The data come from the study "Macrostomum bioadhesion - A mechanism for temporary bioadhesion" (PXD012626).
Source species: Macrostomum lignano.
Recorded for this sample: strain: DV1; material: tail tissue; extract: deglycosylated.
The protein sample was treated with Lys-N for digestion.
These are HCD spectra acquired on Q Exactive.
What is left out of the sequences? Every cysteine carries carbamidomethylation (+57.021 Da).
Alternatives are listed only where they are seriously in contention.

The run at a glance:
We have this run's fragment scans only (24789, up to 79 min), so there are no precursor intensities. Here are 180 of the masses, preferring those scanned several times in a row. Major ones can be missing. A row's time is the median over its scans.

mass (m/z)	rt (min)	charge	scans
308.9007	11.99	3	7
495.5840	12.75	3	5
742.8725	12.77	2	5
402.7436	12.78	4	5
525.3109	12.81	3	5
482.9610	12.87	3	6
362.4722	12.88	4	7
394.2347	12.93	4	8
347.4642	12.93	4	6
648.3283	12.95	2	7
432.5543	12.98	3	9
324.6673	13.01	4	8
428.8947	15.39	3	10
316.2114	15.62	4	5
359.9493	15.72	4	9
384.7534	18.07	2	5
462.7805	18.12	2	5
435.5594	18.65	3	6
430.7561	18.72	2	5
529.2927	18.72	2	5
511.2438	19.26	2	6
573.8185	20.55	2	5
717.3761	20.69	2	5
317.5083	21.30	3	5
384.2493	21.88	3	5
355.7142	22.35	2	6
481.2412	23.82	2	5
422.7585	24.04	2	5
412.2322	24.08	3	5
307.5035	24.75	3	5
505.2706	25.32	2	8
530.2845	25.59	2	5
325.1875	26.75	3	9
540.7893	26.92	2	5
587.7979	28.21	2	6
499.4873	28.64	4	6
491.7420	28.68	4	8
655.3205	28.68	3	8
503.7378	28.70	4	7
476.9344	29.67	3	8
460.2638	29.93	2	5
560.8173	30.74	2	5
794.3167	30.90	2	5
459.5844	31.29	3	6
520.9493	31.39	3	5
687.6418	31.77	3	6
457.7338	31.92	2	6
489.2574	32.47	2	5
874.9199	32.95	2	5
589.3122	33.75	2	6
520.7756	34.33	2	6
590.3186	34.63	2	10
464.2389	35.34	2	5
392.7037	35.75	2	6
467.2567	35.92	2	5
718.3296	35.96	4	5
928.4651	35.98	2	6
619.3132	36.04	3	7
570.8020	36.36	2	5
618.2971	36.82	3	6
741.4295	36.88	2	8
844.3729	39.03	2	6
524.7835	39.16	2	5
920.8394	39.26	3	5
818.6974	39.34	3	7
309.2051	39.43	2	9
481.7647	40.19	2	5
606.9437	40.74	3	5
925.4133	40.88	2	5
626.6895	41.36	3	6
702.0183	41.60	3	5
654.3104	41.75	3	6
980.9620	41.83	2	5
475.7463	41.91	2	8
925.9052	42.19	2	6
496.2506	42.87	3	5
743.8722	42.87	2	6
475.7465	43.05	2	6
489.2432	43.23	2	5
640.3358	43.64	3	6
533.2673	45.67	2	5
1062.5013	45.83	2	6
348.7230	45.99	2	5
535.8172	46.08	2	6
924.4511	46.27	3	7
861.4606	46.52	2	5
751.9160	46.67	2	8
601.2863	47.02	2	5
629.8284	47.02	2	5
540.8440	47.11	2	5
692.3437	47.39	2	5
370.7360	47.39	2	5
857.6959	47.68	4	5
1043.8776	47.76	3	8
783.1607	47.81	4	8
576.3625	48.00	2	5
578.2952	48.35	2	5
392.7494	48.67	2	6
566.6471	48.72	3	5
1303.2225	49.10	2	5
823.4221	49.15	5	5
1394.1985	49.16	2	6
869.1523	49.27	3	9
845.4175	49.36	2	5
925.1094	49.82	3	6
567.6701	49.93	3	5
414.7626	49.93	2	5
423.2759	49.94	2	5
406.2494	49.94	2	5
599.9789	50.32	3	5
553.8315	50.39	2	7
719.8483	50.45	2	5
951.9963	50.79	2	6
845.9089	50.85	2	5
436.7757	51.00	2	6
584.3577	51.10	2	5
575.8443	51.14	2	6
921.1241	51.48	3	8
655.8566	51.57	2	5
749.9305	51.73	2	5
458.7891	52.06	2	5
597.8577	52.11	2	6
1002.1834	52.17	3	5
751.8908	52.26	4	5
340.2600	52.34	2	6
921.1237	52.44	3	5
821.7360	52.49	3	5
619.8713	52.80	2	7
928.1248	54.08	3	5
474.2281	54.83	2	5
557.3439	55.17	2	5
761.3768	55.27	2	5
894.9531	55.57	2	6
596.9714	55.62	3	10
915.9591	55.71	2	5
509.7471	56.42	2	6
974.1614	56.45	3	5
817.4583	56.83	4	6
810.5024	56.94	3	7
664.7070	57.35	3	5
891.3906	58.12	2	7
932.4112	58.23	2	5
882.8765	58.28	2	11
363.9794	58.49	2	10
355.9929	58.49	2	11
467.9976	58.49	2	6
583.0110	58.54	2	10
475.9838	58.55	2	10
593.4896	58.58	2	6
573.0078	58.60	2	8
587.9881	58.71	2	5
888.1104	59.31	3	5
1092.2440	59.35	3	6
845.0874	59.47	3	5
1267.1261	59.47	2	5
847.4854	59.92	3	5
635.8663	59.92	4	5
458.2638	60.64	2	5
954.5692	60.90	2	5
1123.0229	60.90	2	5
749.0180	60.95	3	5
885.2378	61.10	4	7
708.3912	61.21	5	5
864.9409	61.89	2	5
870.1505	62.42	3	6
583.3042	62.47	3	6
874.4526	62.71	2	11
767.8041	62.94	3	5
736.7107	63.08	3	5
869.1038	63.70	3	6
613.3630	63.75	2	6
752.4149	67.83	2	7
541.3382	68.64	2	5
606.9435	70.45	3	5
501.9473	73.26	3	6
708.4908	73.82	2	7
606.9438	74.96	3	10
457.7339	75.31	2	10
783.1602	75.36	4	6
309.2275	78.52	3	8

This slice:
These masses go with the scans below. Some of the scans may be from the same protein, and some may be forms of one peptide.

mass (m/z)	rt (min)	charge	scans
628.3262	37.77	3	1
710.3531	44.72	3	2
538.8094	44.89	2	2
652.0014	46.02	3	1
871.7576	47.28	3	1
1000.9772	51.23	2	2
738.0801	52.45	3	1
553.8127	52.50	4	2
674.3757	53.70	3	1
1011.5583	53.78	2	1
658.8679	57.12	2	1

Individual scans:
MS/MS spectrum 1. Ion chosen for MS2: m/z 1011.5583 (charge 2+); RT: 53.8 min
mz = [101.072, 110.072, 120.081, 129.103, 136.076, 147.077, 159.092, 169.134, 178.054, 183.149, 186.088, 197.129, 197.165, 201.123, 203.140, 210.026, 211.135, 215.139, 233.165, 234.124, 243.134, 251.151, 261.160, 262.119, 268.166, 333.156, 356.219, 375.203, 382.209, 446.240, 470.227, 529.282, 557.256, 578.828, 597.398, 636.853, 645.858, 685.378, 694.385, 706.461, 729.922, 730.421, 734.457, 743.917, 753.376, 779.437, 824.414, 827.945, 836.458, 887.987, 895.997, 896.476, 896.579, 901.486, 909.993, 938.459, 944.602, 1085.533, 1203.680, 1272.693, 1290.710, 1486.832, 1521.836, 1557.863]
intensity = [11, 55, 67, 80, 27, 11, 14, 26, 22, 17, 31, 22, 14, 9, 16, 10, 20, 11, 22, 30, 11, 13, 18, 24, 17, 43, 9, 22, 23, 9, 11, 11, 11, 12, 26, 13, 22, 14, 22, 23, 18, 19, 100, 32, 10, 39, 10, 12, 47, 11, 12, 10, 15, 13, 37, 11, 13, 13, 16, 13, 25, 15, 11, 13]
Assignment: KLELLHPLGSDSPVANFLA as its M+1 isotope - confident
Annotated peaks: 110.072 (H immonium); 120.081 (F immonium); 169.134 (PV-CO internal); 186.088 (AN internal); 197.129 (PV internal); 203.140 (y2); 215.139 (LE-CO internal); 233.165 (FL-CO internal); 234.124 (NF-CO internal); 243.134 (LE internal); 251.151 (LH internal); 261.160 (FL internal); 262.119 (NF internal); 268.166 (PLG internal); 333.156 (ANF internal); 356.219 (LEL internal); 375.203 (NFL internal); 382.209 (PVAN internal); 446.240 (y4-H2O); 470.227 (PLGSD internal); 529.282 (PVANF internal); 557.256 (PLGSDS internal); 597.398 (b5); 636.853 (b12-H2O++); 645.858 (b12++); 685.378 (b13-H2O++); 694.385 (b13++); 706.461 (a6); 734.457 (b6); 743.917 (b14++); 779.437 (b15++); 827.945 (b16-NH3++); 836.458 (b16++); 901.486 (b17-NH3++); 909.993 (b17++); 944.602 (b8); 1203.680 (b11); 1272.693 (b12-H2O); 1290.710 (b12); 1486.832 (b14); 1557.863 (b15)

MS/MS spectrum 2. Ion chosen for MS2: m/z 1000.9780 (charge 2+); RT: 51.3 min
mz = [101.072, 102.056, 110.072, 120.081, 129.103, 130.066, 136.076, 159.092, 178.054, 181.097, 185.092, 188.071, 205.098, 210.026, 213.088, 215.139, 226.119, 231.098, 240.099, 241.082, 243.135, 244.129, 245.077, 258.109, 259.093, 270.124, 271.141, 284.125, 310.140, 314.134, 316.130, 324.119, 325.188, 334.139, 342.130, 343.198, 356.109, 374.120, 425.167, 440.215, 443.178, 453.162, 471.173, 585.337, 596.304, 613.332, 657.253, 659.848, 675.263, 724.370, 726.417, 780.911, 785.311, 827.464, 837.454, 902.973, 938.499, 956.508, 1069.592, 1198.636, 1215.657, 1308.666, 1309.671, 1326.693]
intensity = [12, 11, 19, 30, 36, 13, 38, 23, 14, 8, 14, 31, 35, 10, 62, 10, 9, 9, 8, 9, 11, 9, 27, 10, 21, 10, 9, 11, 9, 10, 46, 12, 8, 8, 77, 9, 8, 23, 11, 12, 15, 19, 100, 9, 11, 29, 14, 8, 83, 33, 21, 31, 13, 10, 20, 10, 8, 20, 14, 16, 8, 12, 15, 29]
Assignment: KDVNGVLTELEQPDEEW - confident
Annotated peaks: 101.072 (Q immonium); 102.056 (E immonium); 159.092 (W immonium); 205.098 (y1); 226.119 (b2-H2O); 244.129 (b2); 271.141 (VNG internal); 316.130 (y2-H2O); 324.119 (PDE-H2O internal); 325.188 (b3-H2O); 334.139 (y2); 342.130 (PDE internal); 343.198 (b3); 356.109 (DEE-H2O internal); 374.120 (DEE internal); 440.215 (b4-NH3); 471.173 (PDEE internal); 585.337 (a6); 596.304 (b6-NH3); 613.332 (b6); 657.253 (y5-H2O); 675.263 (y5); 726.417 (b7); 785.311 (y6-H2O); 827.464 (b8); 938.499 (b9-H2O); 956.508 (b9); 1069.592 (b10); 1198.636 (b11); 1309.671 (b12-NH3); 1326.693 (b12)

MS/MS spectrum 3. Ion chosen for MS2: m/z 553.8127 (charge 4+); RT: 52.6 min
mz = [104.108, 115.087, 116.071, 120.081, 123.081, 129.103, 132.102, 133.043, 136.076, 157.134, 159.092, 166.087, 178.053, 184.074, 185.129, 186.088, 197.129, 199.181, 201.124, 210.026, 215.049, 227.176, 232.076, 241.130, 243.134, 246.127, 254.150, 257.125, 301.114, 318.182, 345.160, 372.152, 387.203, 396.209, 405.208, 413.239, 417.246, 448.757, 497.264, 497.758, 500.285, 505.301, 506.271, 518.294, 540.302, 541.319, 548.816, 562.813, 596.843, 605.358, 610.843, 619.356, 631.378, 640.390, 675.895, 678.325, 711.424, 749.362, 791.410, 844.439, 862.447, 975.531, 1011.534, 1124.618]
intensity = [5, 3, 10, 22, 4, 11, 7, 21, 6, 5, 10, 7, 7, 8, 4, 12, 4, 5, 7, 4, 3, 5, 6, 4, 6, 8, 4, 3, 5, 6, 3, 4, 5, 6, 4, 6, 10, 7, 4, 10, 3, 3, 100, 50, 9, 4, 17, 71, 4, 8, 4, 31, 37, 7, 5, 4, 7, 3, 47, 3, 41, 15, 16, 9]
Assignment: KRQQVANADIILACLTREI - confident
Annotated peaks: 132.102 (y1); 133.043 (C(cam) immonium); 157.134 (LA-CO internal); 185.129 (LA internal); 186.088 (AN internal); 199.181 (II-CO internal); 227.176 (II internal); 232.076 (AC internal); 243.134 (y2-H2O); 257.125 (QQ internal); 301.114 (NAD internal); 345.160 (LAC internal); 372.152 (ANAD internal); 387.203 (y6-H2O++); 396.209 (y6++); 413.239 (b7++); 417.246 (y3); 448.757 (b8++); 497.264 (b9-H2O++); 497.758 (b9-NH3++); 500.285 (y4-H2O); 506.271 (b9++); 518.294 (y4); 541.319 (b4); 562.813 (b10++); 610.843 (b11-NH3++); 619.356 (b11++); 631.378 (y5); 640.390 (b5); 675.895 (b12++); 711.424 (b6); 791.410 (y6); 844.439 (y7-H2O); 862.447 (y7); 975.531 (y8); 1011.534 (b9); 1124.618 (b10)

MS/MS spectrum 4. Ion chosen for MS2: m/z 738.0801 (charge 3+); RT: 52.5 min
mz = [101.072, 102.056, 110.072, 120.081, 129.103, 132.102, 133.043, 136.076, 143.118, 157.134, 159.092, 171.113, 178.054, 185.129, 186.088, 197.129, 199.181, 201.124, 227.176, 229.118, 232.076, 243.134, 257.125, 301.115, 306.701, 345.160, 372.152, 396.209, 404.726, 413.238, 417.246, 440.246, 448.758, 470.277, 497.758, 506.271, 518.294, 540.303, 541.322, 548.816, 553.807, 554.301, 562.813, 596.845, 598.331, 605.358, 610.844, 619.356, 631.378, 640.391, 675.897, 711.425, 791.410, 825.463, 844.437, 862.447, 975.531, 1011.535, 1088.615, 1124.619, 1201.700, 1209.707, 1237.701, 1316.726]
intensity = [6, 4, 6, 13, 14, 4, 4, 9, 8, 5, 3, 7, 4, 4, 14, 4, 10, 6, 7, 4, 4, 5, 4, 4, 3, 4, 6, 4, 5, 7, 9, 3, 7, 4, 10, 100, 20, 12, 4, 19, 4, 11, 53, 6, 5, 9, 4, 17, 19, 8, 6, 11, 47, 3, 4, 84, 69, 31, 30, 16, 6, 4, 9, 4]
The same neutral mass as scan 3, in a different charge state and at about the same time. Shared peaks include scan 3's y1, y3, y4, y5, y6, y6++, y7 and y8.
Assignment: KRQQVANADIILACLTREI - confident
Annotated peaks: 101.072 (Q immonium); 102.056 (E immonium); 132.102 (y1); 133.043 (C(cam) immonium); 143.118 (VA-CO internal); 157.134 (LA-CO internal); 171.113 (VA internal); 185.129 (LA internal); 186.088 (AN internal); 199.181 (II-CO internal); 201.124 (DI-CO internal); 227.176 (II internal); 229.118 (DI internal); 232.076 (AC internal); 243.134 (y2-H2O); 257.125 (QQ internal); 301.115 (NAD internal); 345.160 (LAC internal); 372.152 (ANAD internal); 396.209 (y6++); 404.726 (b7-NH3++); 413.238 (b7++); 417.246 (y3); 440.246 (b8-NH3++); 448.758 (b8++); 497.758 (b9-NH3++); 506.271 (b9++); 518.294 (y4); 541.322 (b4); 553.807 (b10-H2O++); 554.301 (b10-NH3++); 562.813 (b10++); 610.844 (b11-NH3++); 619.356 (b11++); 631.378 (y5); 640.391 (b5); 675.897 (b12++); 711.425 (b6); 791.410 (y6); 825.463 (b7); 844.437 (y7-H2O); 862.447 (y7); 975.531 (y8); 1011.535 (b9); 1088.615 (y9); 1124.619 (b10); 1201.700 (y10); 1209.707 (a11); 1237.701 (b11); 1316.726 (y11)

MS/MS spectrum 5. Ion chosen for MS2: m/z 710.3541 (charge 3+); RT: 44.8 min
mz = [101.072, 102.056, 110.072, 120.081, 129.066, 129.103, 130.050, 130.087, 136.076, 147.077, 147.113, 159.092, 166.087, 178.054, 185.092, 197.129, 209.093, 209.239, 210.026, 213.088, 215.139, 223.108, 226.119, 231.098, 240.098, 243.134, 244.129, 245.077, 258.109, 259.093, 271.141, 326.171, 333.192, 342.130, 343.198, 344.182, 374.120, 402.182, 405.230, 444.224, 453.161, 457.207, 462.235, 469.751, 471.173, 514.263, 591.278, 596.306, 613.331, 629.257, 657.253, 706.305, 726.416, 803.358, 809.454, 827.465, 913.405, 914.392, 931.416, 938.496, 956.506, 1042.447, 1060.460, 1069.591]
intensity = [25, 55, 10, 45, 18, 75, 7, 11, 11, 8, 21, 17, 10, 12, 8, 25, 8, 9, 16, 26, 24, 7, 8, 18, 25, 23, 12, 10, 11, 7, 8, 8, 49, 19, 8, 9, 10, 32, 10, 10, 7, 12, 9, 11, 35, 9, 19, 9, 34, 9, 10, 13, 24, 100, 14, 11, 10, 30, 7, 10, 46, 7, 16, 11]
Against scan 2, the neutral mass is about 128.10 Da heavier. Shared peaks include that scan's b2, b3, b6, b7, b8, b9 and b10. Shifted by that mass: scan 2's y1 to 333.192 (y2 here), y2 to 462.235 (y3 here), y5 to 803.358 (y6 here).
Assignment: KDVNGVLTELEQPDEEWK - confident
Annotated peaks: 101.072 (Q immonium); 102.056 (E immonium); 129.103 (y1-H2O); 130.087 (y1-NH3); 147.113 (y1); 159.092 (W immonium); 185.092 (PD-CO internal); 197.129 (LT-H2O internal); 213.088 (PD internal); 215.139 (LT internal); 223.108 (y3-NH3++); 226.119 (b2-H2O); 231.098 (TE internal); 240.098 (EQ-H2O internal); 243.134 (EL internal); 244.129 (b2); 245.077 (DE internal); 258.109 (EQ internal); 259.093 (EE internal); 271.141 (VNG internal); 326.171 (b3-NH3); 333.192 (y2); 342.130 (PDE internal); 343.198 (b3); 344.182 (LTE internal); 374.120 (DEE internal); 402.182 (y6++); 405.230 (b8-H2O++); 444.224 (y3-H2O); 457.207 (y7-H2O++); 462.235 (y3); 469.751 (b9-H2O++); 471.173 (PDEE internal); 514.263 (b5); 591.278 (y4); 596.306 (b6-NH3); 613.331 (b6); 657.253 (PDEEW internal); 706.305 (y5); 726.416 (b7); 803.358 (y6); 809.454 (b8-H2O); 827.465 (b8); 913.405 (y7-H2O); 914.392 (y7-NH3); 931.416 (y7); 938.496 (b9-H2O); 956.506 (b9); 1042.447 (y8-H2O); 1060.460 (y8); 1069.591 (b10)

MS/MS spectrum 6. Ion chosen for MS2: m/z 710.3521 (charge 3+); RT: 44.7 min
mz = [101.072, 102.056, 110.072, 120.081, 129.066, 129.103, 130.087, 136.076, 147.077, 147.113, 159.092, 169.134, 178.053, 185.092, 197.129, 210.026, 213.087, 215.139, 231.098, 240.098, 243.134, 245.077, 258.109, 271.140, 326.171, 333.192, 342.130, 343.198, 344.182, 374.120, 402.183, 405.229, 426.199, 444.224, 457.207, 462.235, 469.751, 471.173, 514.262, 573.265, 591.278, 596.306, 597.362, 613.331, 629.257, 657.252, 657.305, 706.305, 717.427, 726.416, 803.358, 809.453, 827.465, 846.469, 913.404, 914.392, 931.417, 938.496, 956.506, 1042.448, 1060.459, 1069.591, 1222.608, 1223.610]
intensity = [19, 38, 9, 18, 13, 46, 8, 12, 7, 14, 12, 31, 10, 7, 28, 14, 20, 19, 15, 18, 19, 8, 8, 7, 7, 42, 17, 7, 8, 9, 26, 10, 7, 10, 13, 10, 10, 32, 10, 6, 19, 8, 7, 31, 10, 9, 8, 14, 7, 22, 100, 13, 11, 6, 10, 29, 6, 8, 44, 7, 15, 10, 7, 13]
The same precursor as scan 5 and at about the same time. The peaks in common include scan 5's y2, y3, y4, y5, y6, y6++, y7 and y8.
Assignment: KDVNGVLTELEQPDEEWK - confident
Annotated peaks: 101.072 (Q immonium); 102.056 (E immonium); 129.103 (y1-H2O); 130.087 (y1-NH3); 147.113 (y1); 159.092 (W immonium); 185.092 (PD-CO internal); 197.129 (LT-H2O internal); 213.087 (PD internal); 215.139 (LT internal); 231.098 (TE internal); 240.098 (EQ-H2O internal); 243.134 (EL internal); 245.077 (DE internal); 258.109 (EQ internal); 271.140 (VNG internal); 326.171 (b3-NH3); 333.192 (y2); 342.130 (PDE internal); 343.198 (b3); 344.182 (LTE internal); 374.120 (DEE internal); 402.183 (y6++); 405.229 (b8-H2O++); 444.224 (y3-H2O); 457.207 (y7-H2O++); 462.235 (y3); 469.751 (b9-H2O++); 471.173 (PDEE internal); 514.262 (b5); 573.265 (y4-H2O); 591.278 (y4); 596.306 (b6-NH3); 613.331 (b6); 657.252 (PDEEW internal); 706.305 (y5); 726.416 (b7); 803.358 (y6); 809.453 (b8-H2O); 827.465 (b8); 913.404 (y7-H2O); 914.392 (y7-NH3); 931.417 (y7); 938.496 (b9-H2O); 956.506 (b9); 1042.448 (y8-H2O); 1060.459 (y8); 1069.591 (b10)

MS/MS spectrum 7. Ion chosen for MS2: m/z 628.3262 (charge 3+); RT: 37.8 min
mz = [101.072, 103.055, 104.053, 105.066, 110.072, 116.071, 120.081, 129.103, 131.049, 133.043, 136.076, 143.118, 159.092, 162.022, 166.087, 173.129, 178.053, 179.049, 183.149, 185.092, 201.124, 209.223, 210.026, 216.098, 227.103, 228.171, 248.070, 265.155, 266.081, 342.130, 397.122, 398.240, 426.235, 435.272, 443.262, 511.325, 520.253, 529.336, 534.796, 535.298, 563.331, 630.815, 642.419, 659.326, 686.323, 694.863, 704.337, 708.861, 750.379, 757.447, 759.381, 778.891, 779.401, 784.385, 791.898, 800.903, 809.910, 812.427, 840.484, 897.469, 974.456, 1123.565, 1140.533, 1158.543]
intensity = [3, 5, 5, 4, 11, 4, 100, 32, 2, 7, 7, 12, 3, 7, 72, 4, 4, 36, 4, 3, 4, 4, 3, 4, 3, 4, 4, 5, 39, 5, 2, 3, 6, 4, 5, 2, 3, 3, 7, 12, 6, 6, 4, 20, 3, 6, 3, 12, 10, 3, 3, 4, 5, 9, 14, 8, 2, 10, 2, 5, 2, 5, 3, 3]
Assignment: KVSQPEDLPEHGVTTVF - confident
Annotated peaks: 101.072 (Q immonium); 110.072 (H immonium); 120.081 (F immonium); 166.087 (y1); 173.129 (VT-CO internal); 201.124 (VT internal); 216.098 (SQ internal); 227.103 (PE internal); 228.171 (b2); 265.155 (y2); 342.130 (PED internal); 426.235 (b4-NH3); 443.262 (b4); 520.253 (PEHGV internal); 630.815 (b11++); 659.326 (b12++); 708.861 (b13++); 750.379 (b14-H2O++); 759.381 (b14++); 784.385 (b7); 800.903 (b15-H2O++); 809.910 (b15++); 897.469 (b8); 1123.565 (b10)

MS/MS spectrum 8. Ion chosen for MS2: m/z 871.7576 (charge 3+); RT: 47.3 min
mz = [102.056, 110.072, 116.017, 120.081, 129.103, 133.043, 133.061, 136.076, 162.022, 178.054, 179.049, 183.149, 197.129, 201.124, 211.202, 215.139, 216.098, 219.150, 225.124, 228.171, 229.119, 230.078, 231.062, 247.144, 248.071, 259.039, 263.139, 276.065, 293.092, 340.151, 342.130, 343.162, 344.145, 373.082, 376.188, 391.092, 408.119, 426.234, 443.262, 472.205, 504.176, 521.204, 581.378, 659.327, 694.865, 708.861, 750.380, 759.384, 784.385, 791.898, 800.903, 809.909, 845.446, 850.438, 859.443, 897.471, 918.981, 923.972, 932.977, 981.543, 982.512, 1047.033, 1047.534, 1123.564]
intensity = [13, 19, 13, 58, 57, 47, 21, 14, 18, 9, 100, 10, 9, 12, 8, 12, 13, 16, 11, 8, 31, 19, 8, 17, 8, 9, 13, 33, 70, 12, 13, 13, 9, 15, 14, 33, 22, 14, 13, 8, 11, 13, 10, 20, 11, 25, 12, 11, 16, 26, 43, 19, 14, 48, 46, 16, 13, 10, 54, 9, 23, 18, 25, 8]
Against scan 7, this peptide measures about 730.29 Da heavier. The peaks in common include that scan's b4, b7, b8, b10, b12++, b13++, b14++ and b15++.
Assignment: KVSQPEDLPEHGVTTVFVELDNC - confident
Annotated peaks: 102.056 (E immonium); 110.072 (H immonium); 120.081 (F immonium); 133.043 (C(cam) immonium); 179.049 (y1); 201.124 (VT internal); 216.098 (SQ internal); 219.150 (VF-CO internal); 228.171 (b2); 229.119 (DL internal); 230.078 (DN internal); 247.144 (VF internal); 276.065 (y2-NH3); 293.092 (y2); 342.130 (PED internal); 343.162 (LDN internal); 376.188 (FVE internal); 391.092 (y3-NH3); 408.119 (y3); 426.234 (b4-NH3); 443.262 (b4); 472.205 (ELDN internal); 504.176 (y4-NH3); 521.204 (y4); 659.327 (b12++); 708.861 (b13++); 750.380 (b14-H2O++); 759.384 (b14++); 784.385 (b7); 800.903 (b15-H2O++); 809.909 (b15++); 850.438 (b16-H2O++); 859.443 (b16++); 897.471 (b8); 923.972 (b17-H2O++); 932.977 (b17++); 982.512 (b18++); 1047.033 (b19++); 1047.534 (b19++ isotope); 1123.564 (b10)

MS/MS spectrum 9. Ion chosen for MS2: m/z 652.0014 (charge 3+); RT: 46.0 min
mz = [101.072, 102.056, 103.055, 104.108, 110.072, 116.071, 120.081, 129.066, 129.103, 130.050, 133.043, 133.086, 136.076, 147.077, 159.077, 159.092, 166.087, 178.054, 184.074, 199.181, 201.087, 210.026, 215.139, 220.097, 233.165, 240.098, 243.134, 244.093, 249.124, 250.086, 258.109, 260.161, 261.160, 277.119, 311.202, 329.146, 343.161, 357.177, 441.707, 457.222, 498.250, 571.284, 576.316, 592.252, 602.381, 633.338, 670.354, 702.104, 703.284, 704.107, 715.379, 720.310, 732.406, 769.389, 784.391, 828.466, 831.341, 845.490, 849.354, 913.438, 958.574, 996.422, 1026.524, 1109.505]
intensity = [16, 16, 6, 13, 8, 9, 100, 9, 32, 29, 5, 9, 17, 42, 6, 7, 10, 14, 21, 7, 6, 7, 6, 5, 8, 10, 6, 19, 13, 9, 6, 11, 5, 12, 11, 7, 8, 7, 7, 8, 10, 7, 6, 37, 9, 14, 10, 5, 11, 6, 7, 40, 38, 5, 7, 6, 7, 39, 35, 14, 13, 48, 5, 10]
Assignment: KNYGLGVLIFEQGRECA - confident
Annotated peaks: 101.072 (Q immonium); 102.056 (E immonium); 120.081 (F immonium); 133.043 (C(cam) immonium); 136.076 (Y immonium); 233.165 (IF-CO internal); 240.098 (EQ-H2O internal); 249.124 (FE-CO internal); 250.086 (y2); 258.109 (EQ internal); 261.160 (IF internal); 277.119 (FE internal); 576.316 (b5); 592.252 (y5); 633.338 (b6); 703.284 (y6-NH3); 715.379 (b7-NH3); 720.310 (y6); 732.406 (b7); 828.466 (b8-NH3); 831.341 (y7-H2O); 845.490 (b8); 849.354 (y7); 958.574 (b9); 996.422 (y8); 1109.505 (y9)
Probable co-eluting peptide: KQQDAVNELAEQVDQLQ (3+, m/z 652.66): 147.077 (y1); 260.161 (y2); 571.284 (b5); 670.354 (b6); 784.391 (b7); 913.438 (b8); 1026.524 (b9)

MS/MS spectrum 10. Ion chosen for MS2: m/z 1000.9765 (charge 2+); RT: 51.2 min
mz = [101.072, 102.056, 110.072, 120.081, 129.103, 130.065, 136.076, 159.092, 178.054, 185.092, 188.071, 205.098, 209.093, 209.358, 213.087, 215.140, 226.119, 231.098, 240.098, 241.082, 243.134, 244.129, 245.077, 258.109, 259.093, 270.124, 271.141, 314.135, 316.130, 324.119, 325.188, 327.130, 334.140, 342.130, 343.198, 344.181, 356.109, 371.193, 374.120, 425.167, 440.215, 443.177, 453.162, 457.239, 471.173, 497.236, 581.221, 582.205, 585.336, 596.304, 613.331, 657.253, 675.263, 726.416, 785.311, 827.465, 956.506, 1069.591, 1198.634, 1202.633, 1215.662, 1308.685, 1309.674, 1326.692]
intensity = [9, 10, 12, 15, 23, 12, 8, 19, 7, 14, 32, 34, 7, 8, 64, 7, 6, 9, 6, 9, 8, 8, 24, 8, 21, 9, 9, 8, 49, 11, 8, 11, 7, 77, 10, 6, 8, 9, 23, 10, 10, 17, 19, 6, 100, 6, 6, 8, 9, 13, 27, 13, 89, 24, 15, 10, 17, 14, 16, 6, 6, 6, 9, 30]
The same precursor as scan 2 and at about the same time. Shared peaks include that scan's b8, b9, b10, b11, b12, y1, y2 and y5.
Assignment: KDVNGVLTELEQPDEEW - confident
Annotated peaks: 101.072 (Q immonium); 102.056 (E immonium); 159.092 (W immonium); 185.092 (PD-CO internal); 205.098 (y1); 213.087 (PD internal); 215.140 (LT internal); 226.119 (b2-H2O); 231.098 (TE internal); 240.098 (EQ-H2O internal); 241.082 (EE-H2O internal); 243.134 (EL internal); 244.129 (b2); 245.077 (DE internal); 258.109 (EQ internal); 259.093 (EE internal); 271.141 (VNG internal); 316.130 (y2-H2O); 324.119 (PDE-H2O internal); 325.188 (b3-H2O); 334.140 (y2); 342.130 (PDE internal); 343.198 (b3); 344.181 (LTE internal); 356.109 (DEE-H2O internal); 371.193 (LEQ internal); 374.120 (DEE internal); 440.215 (b4-NH3); 457.239 (b4); 471.173 (PDEE internal); 497.236 (b5-NH3); 585.336 (a6); 596.304 (b6-NH3); 613.331 (b6); 657.253 (y5-H2O); 675.263 (y5); 726.416 (b7); 785.311 (y6-H2O); 827.465 (b8); 956.506 (b9); 1069.591 (b10); 1198.634 (b11); 1308.685 (b12-H2O); 1309.674 (b12-NH3); 1326.692 (b12)

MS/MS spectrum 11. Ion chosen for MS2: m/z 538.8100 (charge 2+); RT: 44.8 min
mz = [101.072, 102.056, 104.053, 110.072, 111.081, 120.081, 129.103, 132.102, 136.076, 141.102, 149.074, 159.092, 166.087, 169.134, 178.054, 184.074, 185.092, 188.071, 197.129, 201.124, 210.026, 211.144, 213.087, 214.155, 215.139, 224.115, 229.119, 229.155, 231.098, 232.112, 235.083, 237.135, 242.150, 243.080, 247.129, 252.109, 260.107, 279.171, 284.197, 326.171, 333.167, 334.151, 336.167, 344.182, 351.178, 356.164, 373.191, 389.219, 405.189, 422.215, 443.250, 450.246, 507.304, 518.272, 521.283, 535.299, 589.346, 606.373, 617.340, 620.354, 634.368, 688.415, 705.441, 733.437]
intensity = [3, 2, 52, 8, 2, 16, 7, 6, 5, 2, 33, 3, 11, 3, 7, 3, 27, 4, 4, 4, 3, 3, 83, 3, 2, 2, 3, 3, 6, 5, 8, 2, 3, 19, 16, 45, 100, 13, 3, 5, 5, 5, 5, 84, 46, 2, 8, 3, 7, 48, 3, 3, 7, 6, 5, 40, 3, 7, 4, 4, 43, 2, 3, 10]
Assignment: NHVAIVVPDL - confident
Annotated peaks: 110.072 (H immonium); 132.102 (y1); 169.134 (VP-CO internal); 185.092 (PD-CO internal); 197.129 (VP internal); 213.087 (PD internal); 224.115 (a2); 229.119 (y2-H2O); 235.083 (b2-NH3); 237.135 (HV internal); 247.129 (y2); 252.109 (b2); 284.197 (VAI internal); 326.171 (y3-H2O); 333.167 (b3-H2O); 334.151 (b3-NH3); 344.182 (y3); 351.178 (b3); 405.189 (b4-NH3); 422.215 (b4); 443.250 (y4); 507.304 (a5); 518.272 (b5-NH3); 535.299 (b5); 606.373 (a6); 617.340 (b6-NH3); 634.368 (b6); 705.441 (a7); 733.437 (b7)

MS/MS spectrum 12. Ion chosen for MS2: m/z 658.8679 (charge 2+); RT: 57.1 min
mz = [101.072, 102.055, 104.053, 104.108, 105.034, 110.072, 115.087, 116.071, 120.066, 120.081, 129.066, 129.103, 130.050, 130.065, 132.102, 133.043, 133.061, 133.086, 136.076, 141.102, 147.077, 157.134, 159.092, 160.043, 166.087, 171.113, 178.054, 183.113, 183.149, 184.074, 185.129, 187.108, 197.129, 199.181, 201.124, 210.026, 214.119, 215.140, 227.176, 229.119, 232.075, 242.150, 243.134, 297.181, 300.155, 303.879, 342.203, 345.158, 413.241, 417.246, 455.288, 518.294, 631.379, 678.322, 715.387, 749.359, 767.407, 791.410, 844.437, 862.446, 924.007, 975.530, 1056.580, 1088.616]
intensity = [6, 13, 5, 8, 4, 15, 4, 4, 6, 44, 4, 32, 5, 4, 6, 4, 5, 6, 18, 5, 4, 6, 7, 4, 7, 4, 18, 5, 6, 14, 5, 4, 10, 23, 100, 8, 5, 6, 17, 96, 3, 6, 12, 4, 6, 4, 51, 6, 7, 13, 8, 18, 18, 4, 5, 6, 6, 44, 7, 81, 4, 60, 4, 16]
Against scan 4, the neutral mass is about 895.50 Da lighter. Recurring here: scan 4's y1, y3, y4, y5, y6, y7, y8 and y9. Moved by the same mass: that scan's b10 to 229.119 (b2 here), b11 to 342.203 (b3 here).
Assignment: DIILACLTREI - confident
Annotated peaks: 102.055 (E immonium); 132.102 (y1); 133.043 (C(cam) immonium); 157.134 (LA-CO internal); 185.129 (LA internal); 197.129 (LT-H2O internal); 199.181 (II-CO internal); 201.124 (a2); 215.140 (LT internal); 227.176 (II internal); 229.119 (b2); 232.075 (AC internal); 243.134 (y2-H2O); 342.203 (b3); 345.158 (LAC internal); 417.246 (y3); 455.288 (b4); 518.294 (y4); 631.379 (y5); 791.410 (y6); 844.437 (y7-H2O); 862.446 (y7); 975.530 (y8); 1056.580 (b9); 1088.616 (y9)

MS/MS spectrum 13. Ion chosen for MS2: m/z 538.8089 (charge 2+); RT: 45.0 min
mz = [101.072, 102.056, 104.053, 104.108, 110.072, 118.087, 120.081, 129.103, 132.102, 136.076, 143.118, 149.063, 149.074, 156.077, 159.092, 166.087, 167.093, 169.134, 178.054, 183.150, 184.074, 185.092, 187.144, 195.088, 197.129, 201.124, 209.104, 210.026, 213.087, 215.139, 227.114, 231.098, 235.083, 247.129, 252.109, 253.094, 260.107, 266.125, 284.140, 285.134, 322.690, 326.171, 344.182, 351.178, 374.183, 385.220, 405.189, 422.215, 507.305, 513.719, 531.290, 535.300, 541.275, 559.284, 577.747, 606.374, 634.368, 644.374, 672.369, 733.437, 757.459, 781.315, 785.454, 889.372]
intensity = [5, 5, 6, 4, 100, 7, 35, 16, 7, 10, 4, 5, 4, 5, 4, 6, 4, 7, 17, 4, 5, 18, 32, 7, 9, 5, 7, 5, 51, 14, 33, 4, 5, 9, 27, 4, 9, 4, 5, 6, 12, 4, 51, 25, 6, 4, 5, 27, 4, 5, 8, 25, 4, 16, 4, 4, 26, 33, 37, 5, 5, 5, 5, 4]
The same precursor as scan 11 and at about the same time. Shared peaks include that scan's b3, b4, b5, b6, b7, y1, y2 and y3.
Assignment: NHVAIVVPDL - confident
Annotated peaks: 110.072 (H immonium); 132.102 (y1); 235.083 (b2-NH3); 247.129 (y2); 252.109 (b2); 326.171 (y3-H2O); 344.182 (y3); 351.178 (b3); 405.189 (b4-NH3); 422.215 (b4); 507.305 (a5); 535.300 (b5); 606.374 (a6); 634.368 (b6); 733.437 (b7)

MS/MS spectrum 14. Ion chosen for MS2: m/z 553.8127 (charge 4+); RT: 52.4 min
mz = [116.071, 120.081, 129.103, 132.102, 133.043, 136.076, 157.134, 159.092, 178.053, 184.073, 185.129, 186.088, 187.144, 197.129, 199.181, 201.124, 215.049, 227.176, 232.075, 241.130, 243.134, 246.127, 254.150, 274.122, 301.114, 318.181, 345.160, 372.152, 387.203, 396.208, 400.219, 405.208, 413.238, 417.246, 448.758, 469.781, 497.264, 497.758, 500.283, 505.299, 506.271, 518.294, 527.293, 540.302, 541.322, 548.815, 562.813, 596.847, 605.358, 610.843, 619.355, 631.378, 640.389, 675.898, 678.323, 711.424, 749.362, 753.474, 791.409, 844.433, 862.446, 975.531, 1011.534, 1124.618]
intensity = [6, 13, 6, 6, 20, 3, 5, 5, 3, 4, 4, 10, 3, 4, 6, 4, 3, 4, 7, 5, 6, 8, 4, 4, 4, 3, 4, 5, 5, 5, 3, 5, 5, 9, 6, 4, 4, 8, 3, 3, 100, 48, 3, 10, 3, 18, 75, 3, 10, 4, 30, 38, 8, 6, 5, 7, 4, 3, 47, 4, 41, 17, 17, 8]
The same precursor as scan 3 and at about the same time. The peaks in common include that scan's y1, y3, y4, y5, y6, y6++, y7 and y8.
Assignment: KRQQVANADIILACLTREI - confident
Annotated peaks: 132.102 (y1); 133.043 (C(cam) immonium); 157.134 (LA-CO internal); 185.129 (LA internal); 186.088 (AN internal); 199.181 (II-CO internal); 227.176 (II internal); 232.075 (AC internal); 243.134 (y2-H2O); 246.127 (CL-CO internal); 274.122 (CL internal); 301.114 (NAD internal); 345.160 (LAC internal); 372.152 (ANAD internal); 387.203 (y6-H2O++); 396.208 (y6++); 400.219 (y3-NH3); 413.238 (b7++); 417.246 (y3); 448.758 (b8++); 497.264 (b9-H2O++); 497.758 (b9-NH3++); 500.283 (y4-H2O); 506.271 (b9++); 518.294 (y4); 541.322 (b4); 562.813 (b10++); 610.843 (b11-NH3++); 619.355 (b11++); 631.378 (y5); 640.389 (b5); 675.898 (b12++); 711.424 (b6); 791.409 (y6); 844.433 (y7-H2O); 862.446 (y7); 975.531 (y8); 1011.534 (b9); 1124.618 (b10)

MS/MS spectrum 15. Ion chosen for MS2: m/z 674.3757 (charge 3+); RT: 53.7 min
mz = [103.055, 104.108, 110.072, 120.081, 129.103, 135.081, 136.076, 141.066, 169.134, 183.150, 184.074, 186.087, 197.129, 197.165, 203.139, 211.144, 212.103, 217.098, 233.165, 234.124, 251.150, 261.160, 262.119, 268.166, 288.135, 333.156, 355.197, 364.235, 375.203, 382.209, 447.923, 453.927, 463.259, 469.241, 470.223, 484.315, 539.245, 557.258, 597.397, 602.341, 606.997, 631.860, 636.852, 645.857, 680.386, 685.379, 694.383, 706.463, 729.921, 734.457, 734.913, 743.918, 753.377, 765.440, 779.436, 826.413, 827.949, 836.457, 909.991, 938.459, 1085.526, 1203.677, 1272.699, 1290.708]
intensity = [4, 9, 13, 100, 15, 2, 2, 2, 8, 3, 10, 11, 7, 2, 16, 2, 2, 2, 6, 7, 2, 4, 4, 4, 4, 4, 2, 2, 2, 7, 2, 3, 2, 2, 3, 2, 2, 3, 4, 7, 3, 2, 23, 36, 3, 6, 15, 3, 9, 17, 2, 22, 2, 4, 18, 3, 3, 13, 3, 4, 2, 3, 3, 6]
Assignment: KLELLHPLGSDSPVANFLA - confident
Annotated peaks: 110.072 (H immonium); 120.081 (F immonium); 169.134 (PV-CO internal); 183.150 (PL-CO internal); 186.087 (AN internal); 197.129 (PV internal); 203.139 (y2); 211.144 (PL internal); 233.165 (FL-CO internal); 234.124 (NF-CO internal); 251.150 (LH internal); 261.160 (FL internal); 262.119 (NF internal); 268.166 (PLG internal); 333.156 (ANF internal); 355.197 (PLGS internal); 364.235 (LLH internal); 375.203 (NFL internal); 382.209 (PVAN internal); 470.223 (PLGSD internal); 484.315 (b4); 557.258 (PLGSDS internal); 597.397 (b5); 602.341 (b11++); 636.852 (b12-H2O++); 645.857 (b12++); 685.379 (b13-H2O++); 694.383 (b13++); 706.463 (a6); 734.457 (b6); 734.913 (b14-H2O++); 743.918 (b14++); 779.436 (b15++); 827.949 (b16-NH3++); 836.457 (b16++); 909.991 (b17++); 1203.677 (b11); 1272.699 (b12-H2O); 1290.708 (b12)

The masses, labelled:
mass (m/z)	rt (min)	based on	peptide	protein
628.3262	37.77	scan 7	KVSQPEDLPEHGVTTVF	Methylmalonyl-CoA epimerase, mitochondrial (A0A267EKD3)
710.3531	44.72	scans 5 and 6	KDVNGVLTELEQPDEEWK	Methylmalonyl-CoA epimerase, mitochondrial (A0A267EKD3)
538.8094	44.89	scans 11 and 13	NHVAIVVPDL	Methylmalonyl-CoA epimerase, mitochondrial (A0A267EKD3)
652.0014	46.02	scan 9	KNYGLGVLIFEQGRECA	DUF1330 domain-containing protein (A0A1I8IW70)
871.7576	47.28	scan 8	KVSQPEDLPEHGVTTVFVELDNC	Methylmalonyl-CoA epimerase, mitochondrial (A0A267EKD3)
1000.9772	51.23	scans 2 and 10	KDVNGVLTELEQPDEEW	Methylmalonyl-CoA epimerase, mitochondrial (A0A267EKD3)
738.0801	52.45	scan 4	KRQQVANADIILACLTREI	DUF1330 domain-containing protein (A0A1I8IW70)
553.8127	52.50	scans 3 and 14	KRQQVANADIILACLTREI	DUF1330 domain-containing protein (A0A1I8IW70)
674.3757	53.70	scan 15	KLELLHPLGSDSPVANFLA	Methylmalonyl-CoA epimerase, mitochondrial (A0A267EKD3)
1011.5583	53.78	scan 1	KLELLHPLGSDSPVANFLA as its M+1 isotope	Methylmalonyl-CoA epimerase, mitochondrial (A0A267EKD3)
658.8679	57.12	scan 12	DIILACLTREI	DUF1330 domain-containing protein (A0A1I8IW70)

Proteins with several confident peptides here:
- Scans 1, 2, 5, 6, 7, 8, 10, 11, 13 and 15: 6 peptides of Methylmalonyl-CoA epimerase, mitochondrial (BOX15_Mlig004497g1, A0A267EKD3). These scans cover residues 52-61, 75-116 and 167-184 of its 189 residues.
- Scans 3, 4, 9, 12 and 14: 3 peptides of DUF1330 domain-containing protein (A0A1I8IW70). These scans cover residues 66-82 and 196-214 of its 214 residues.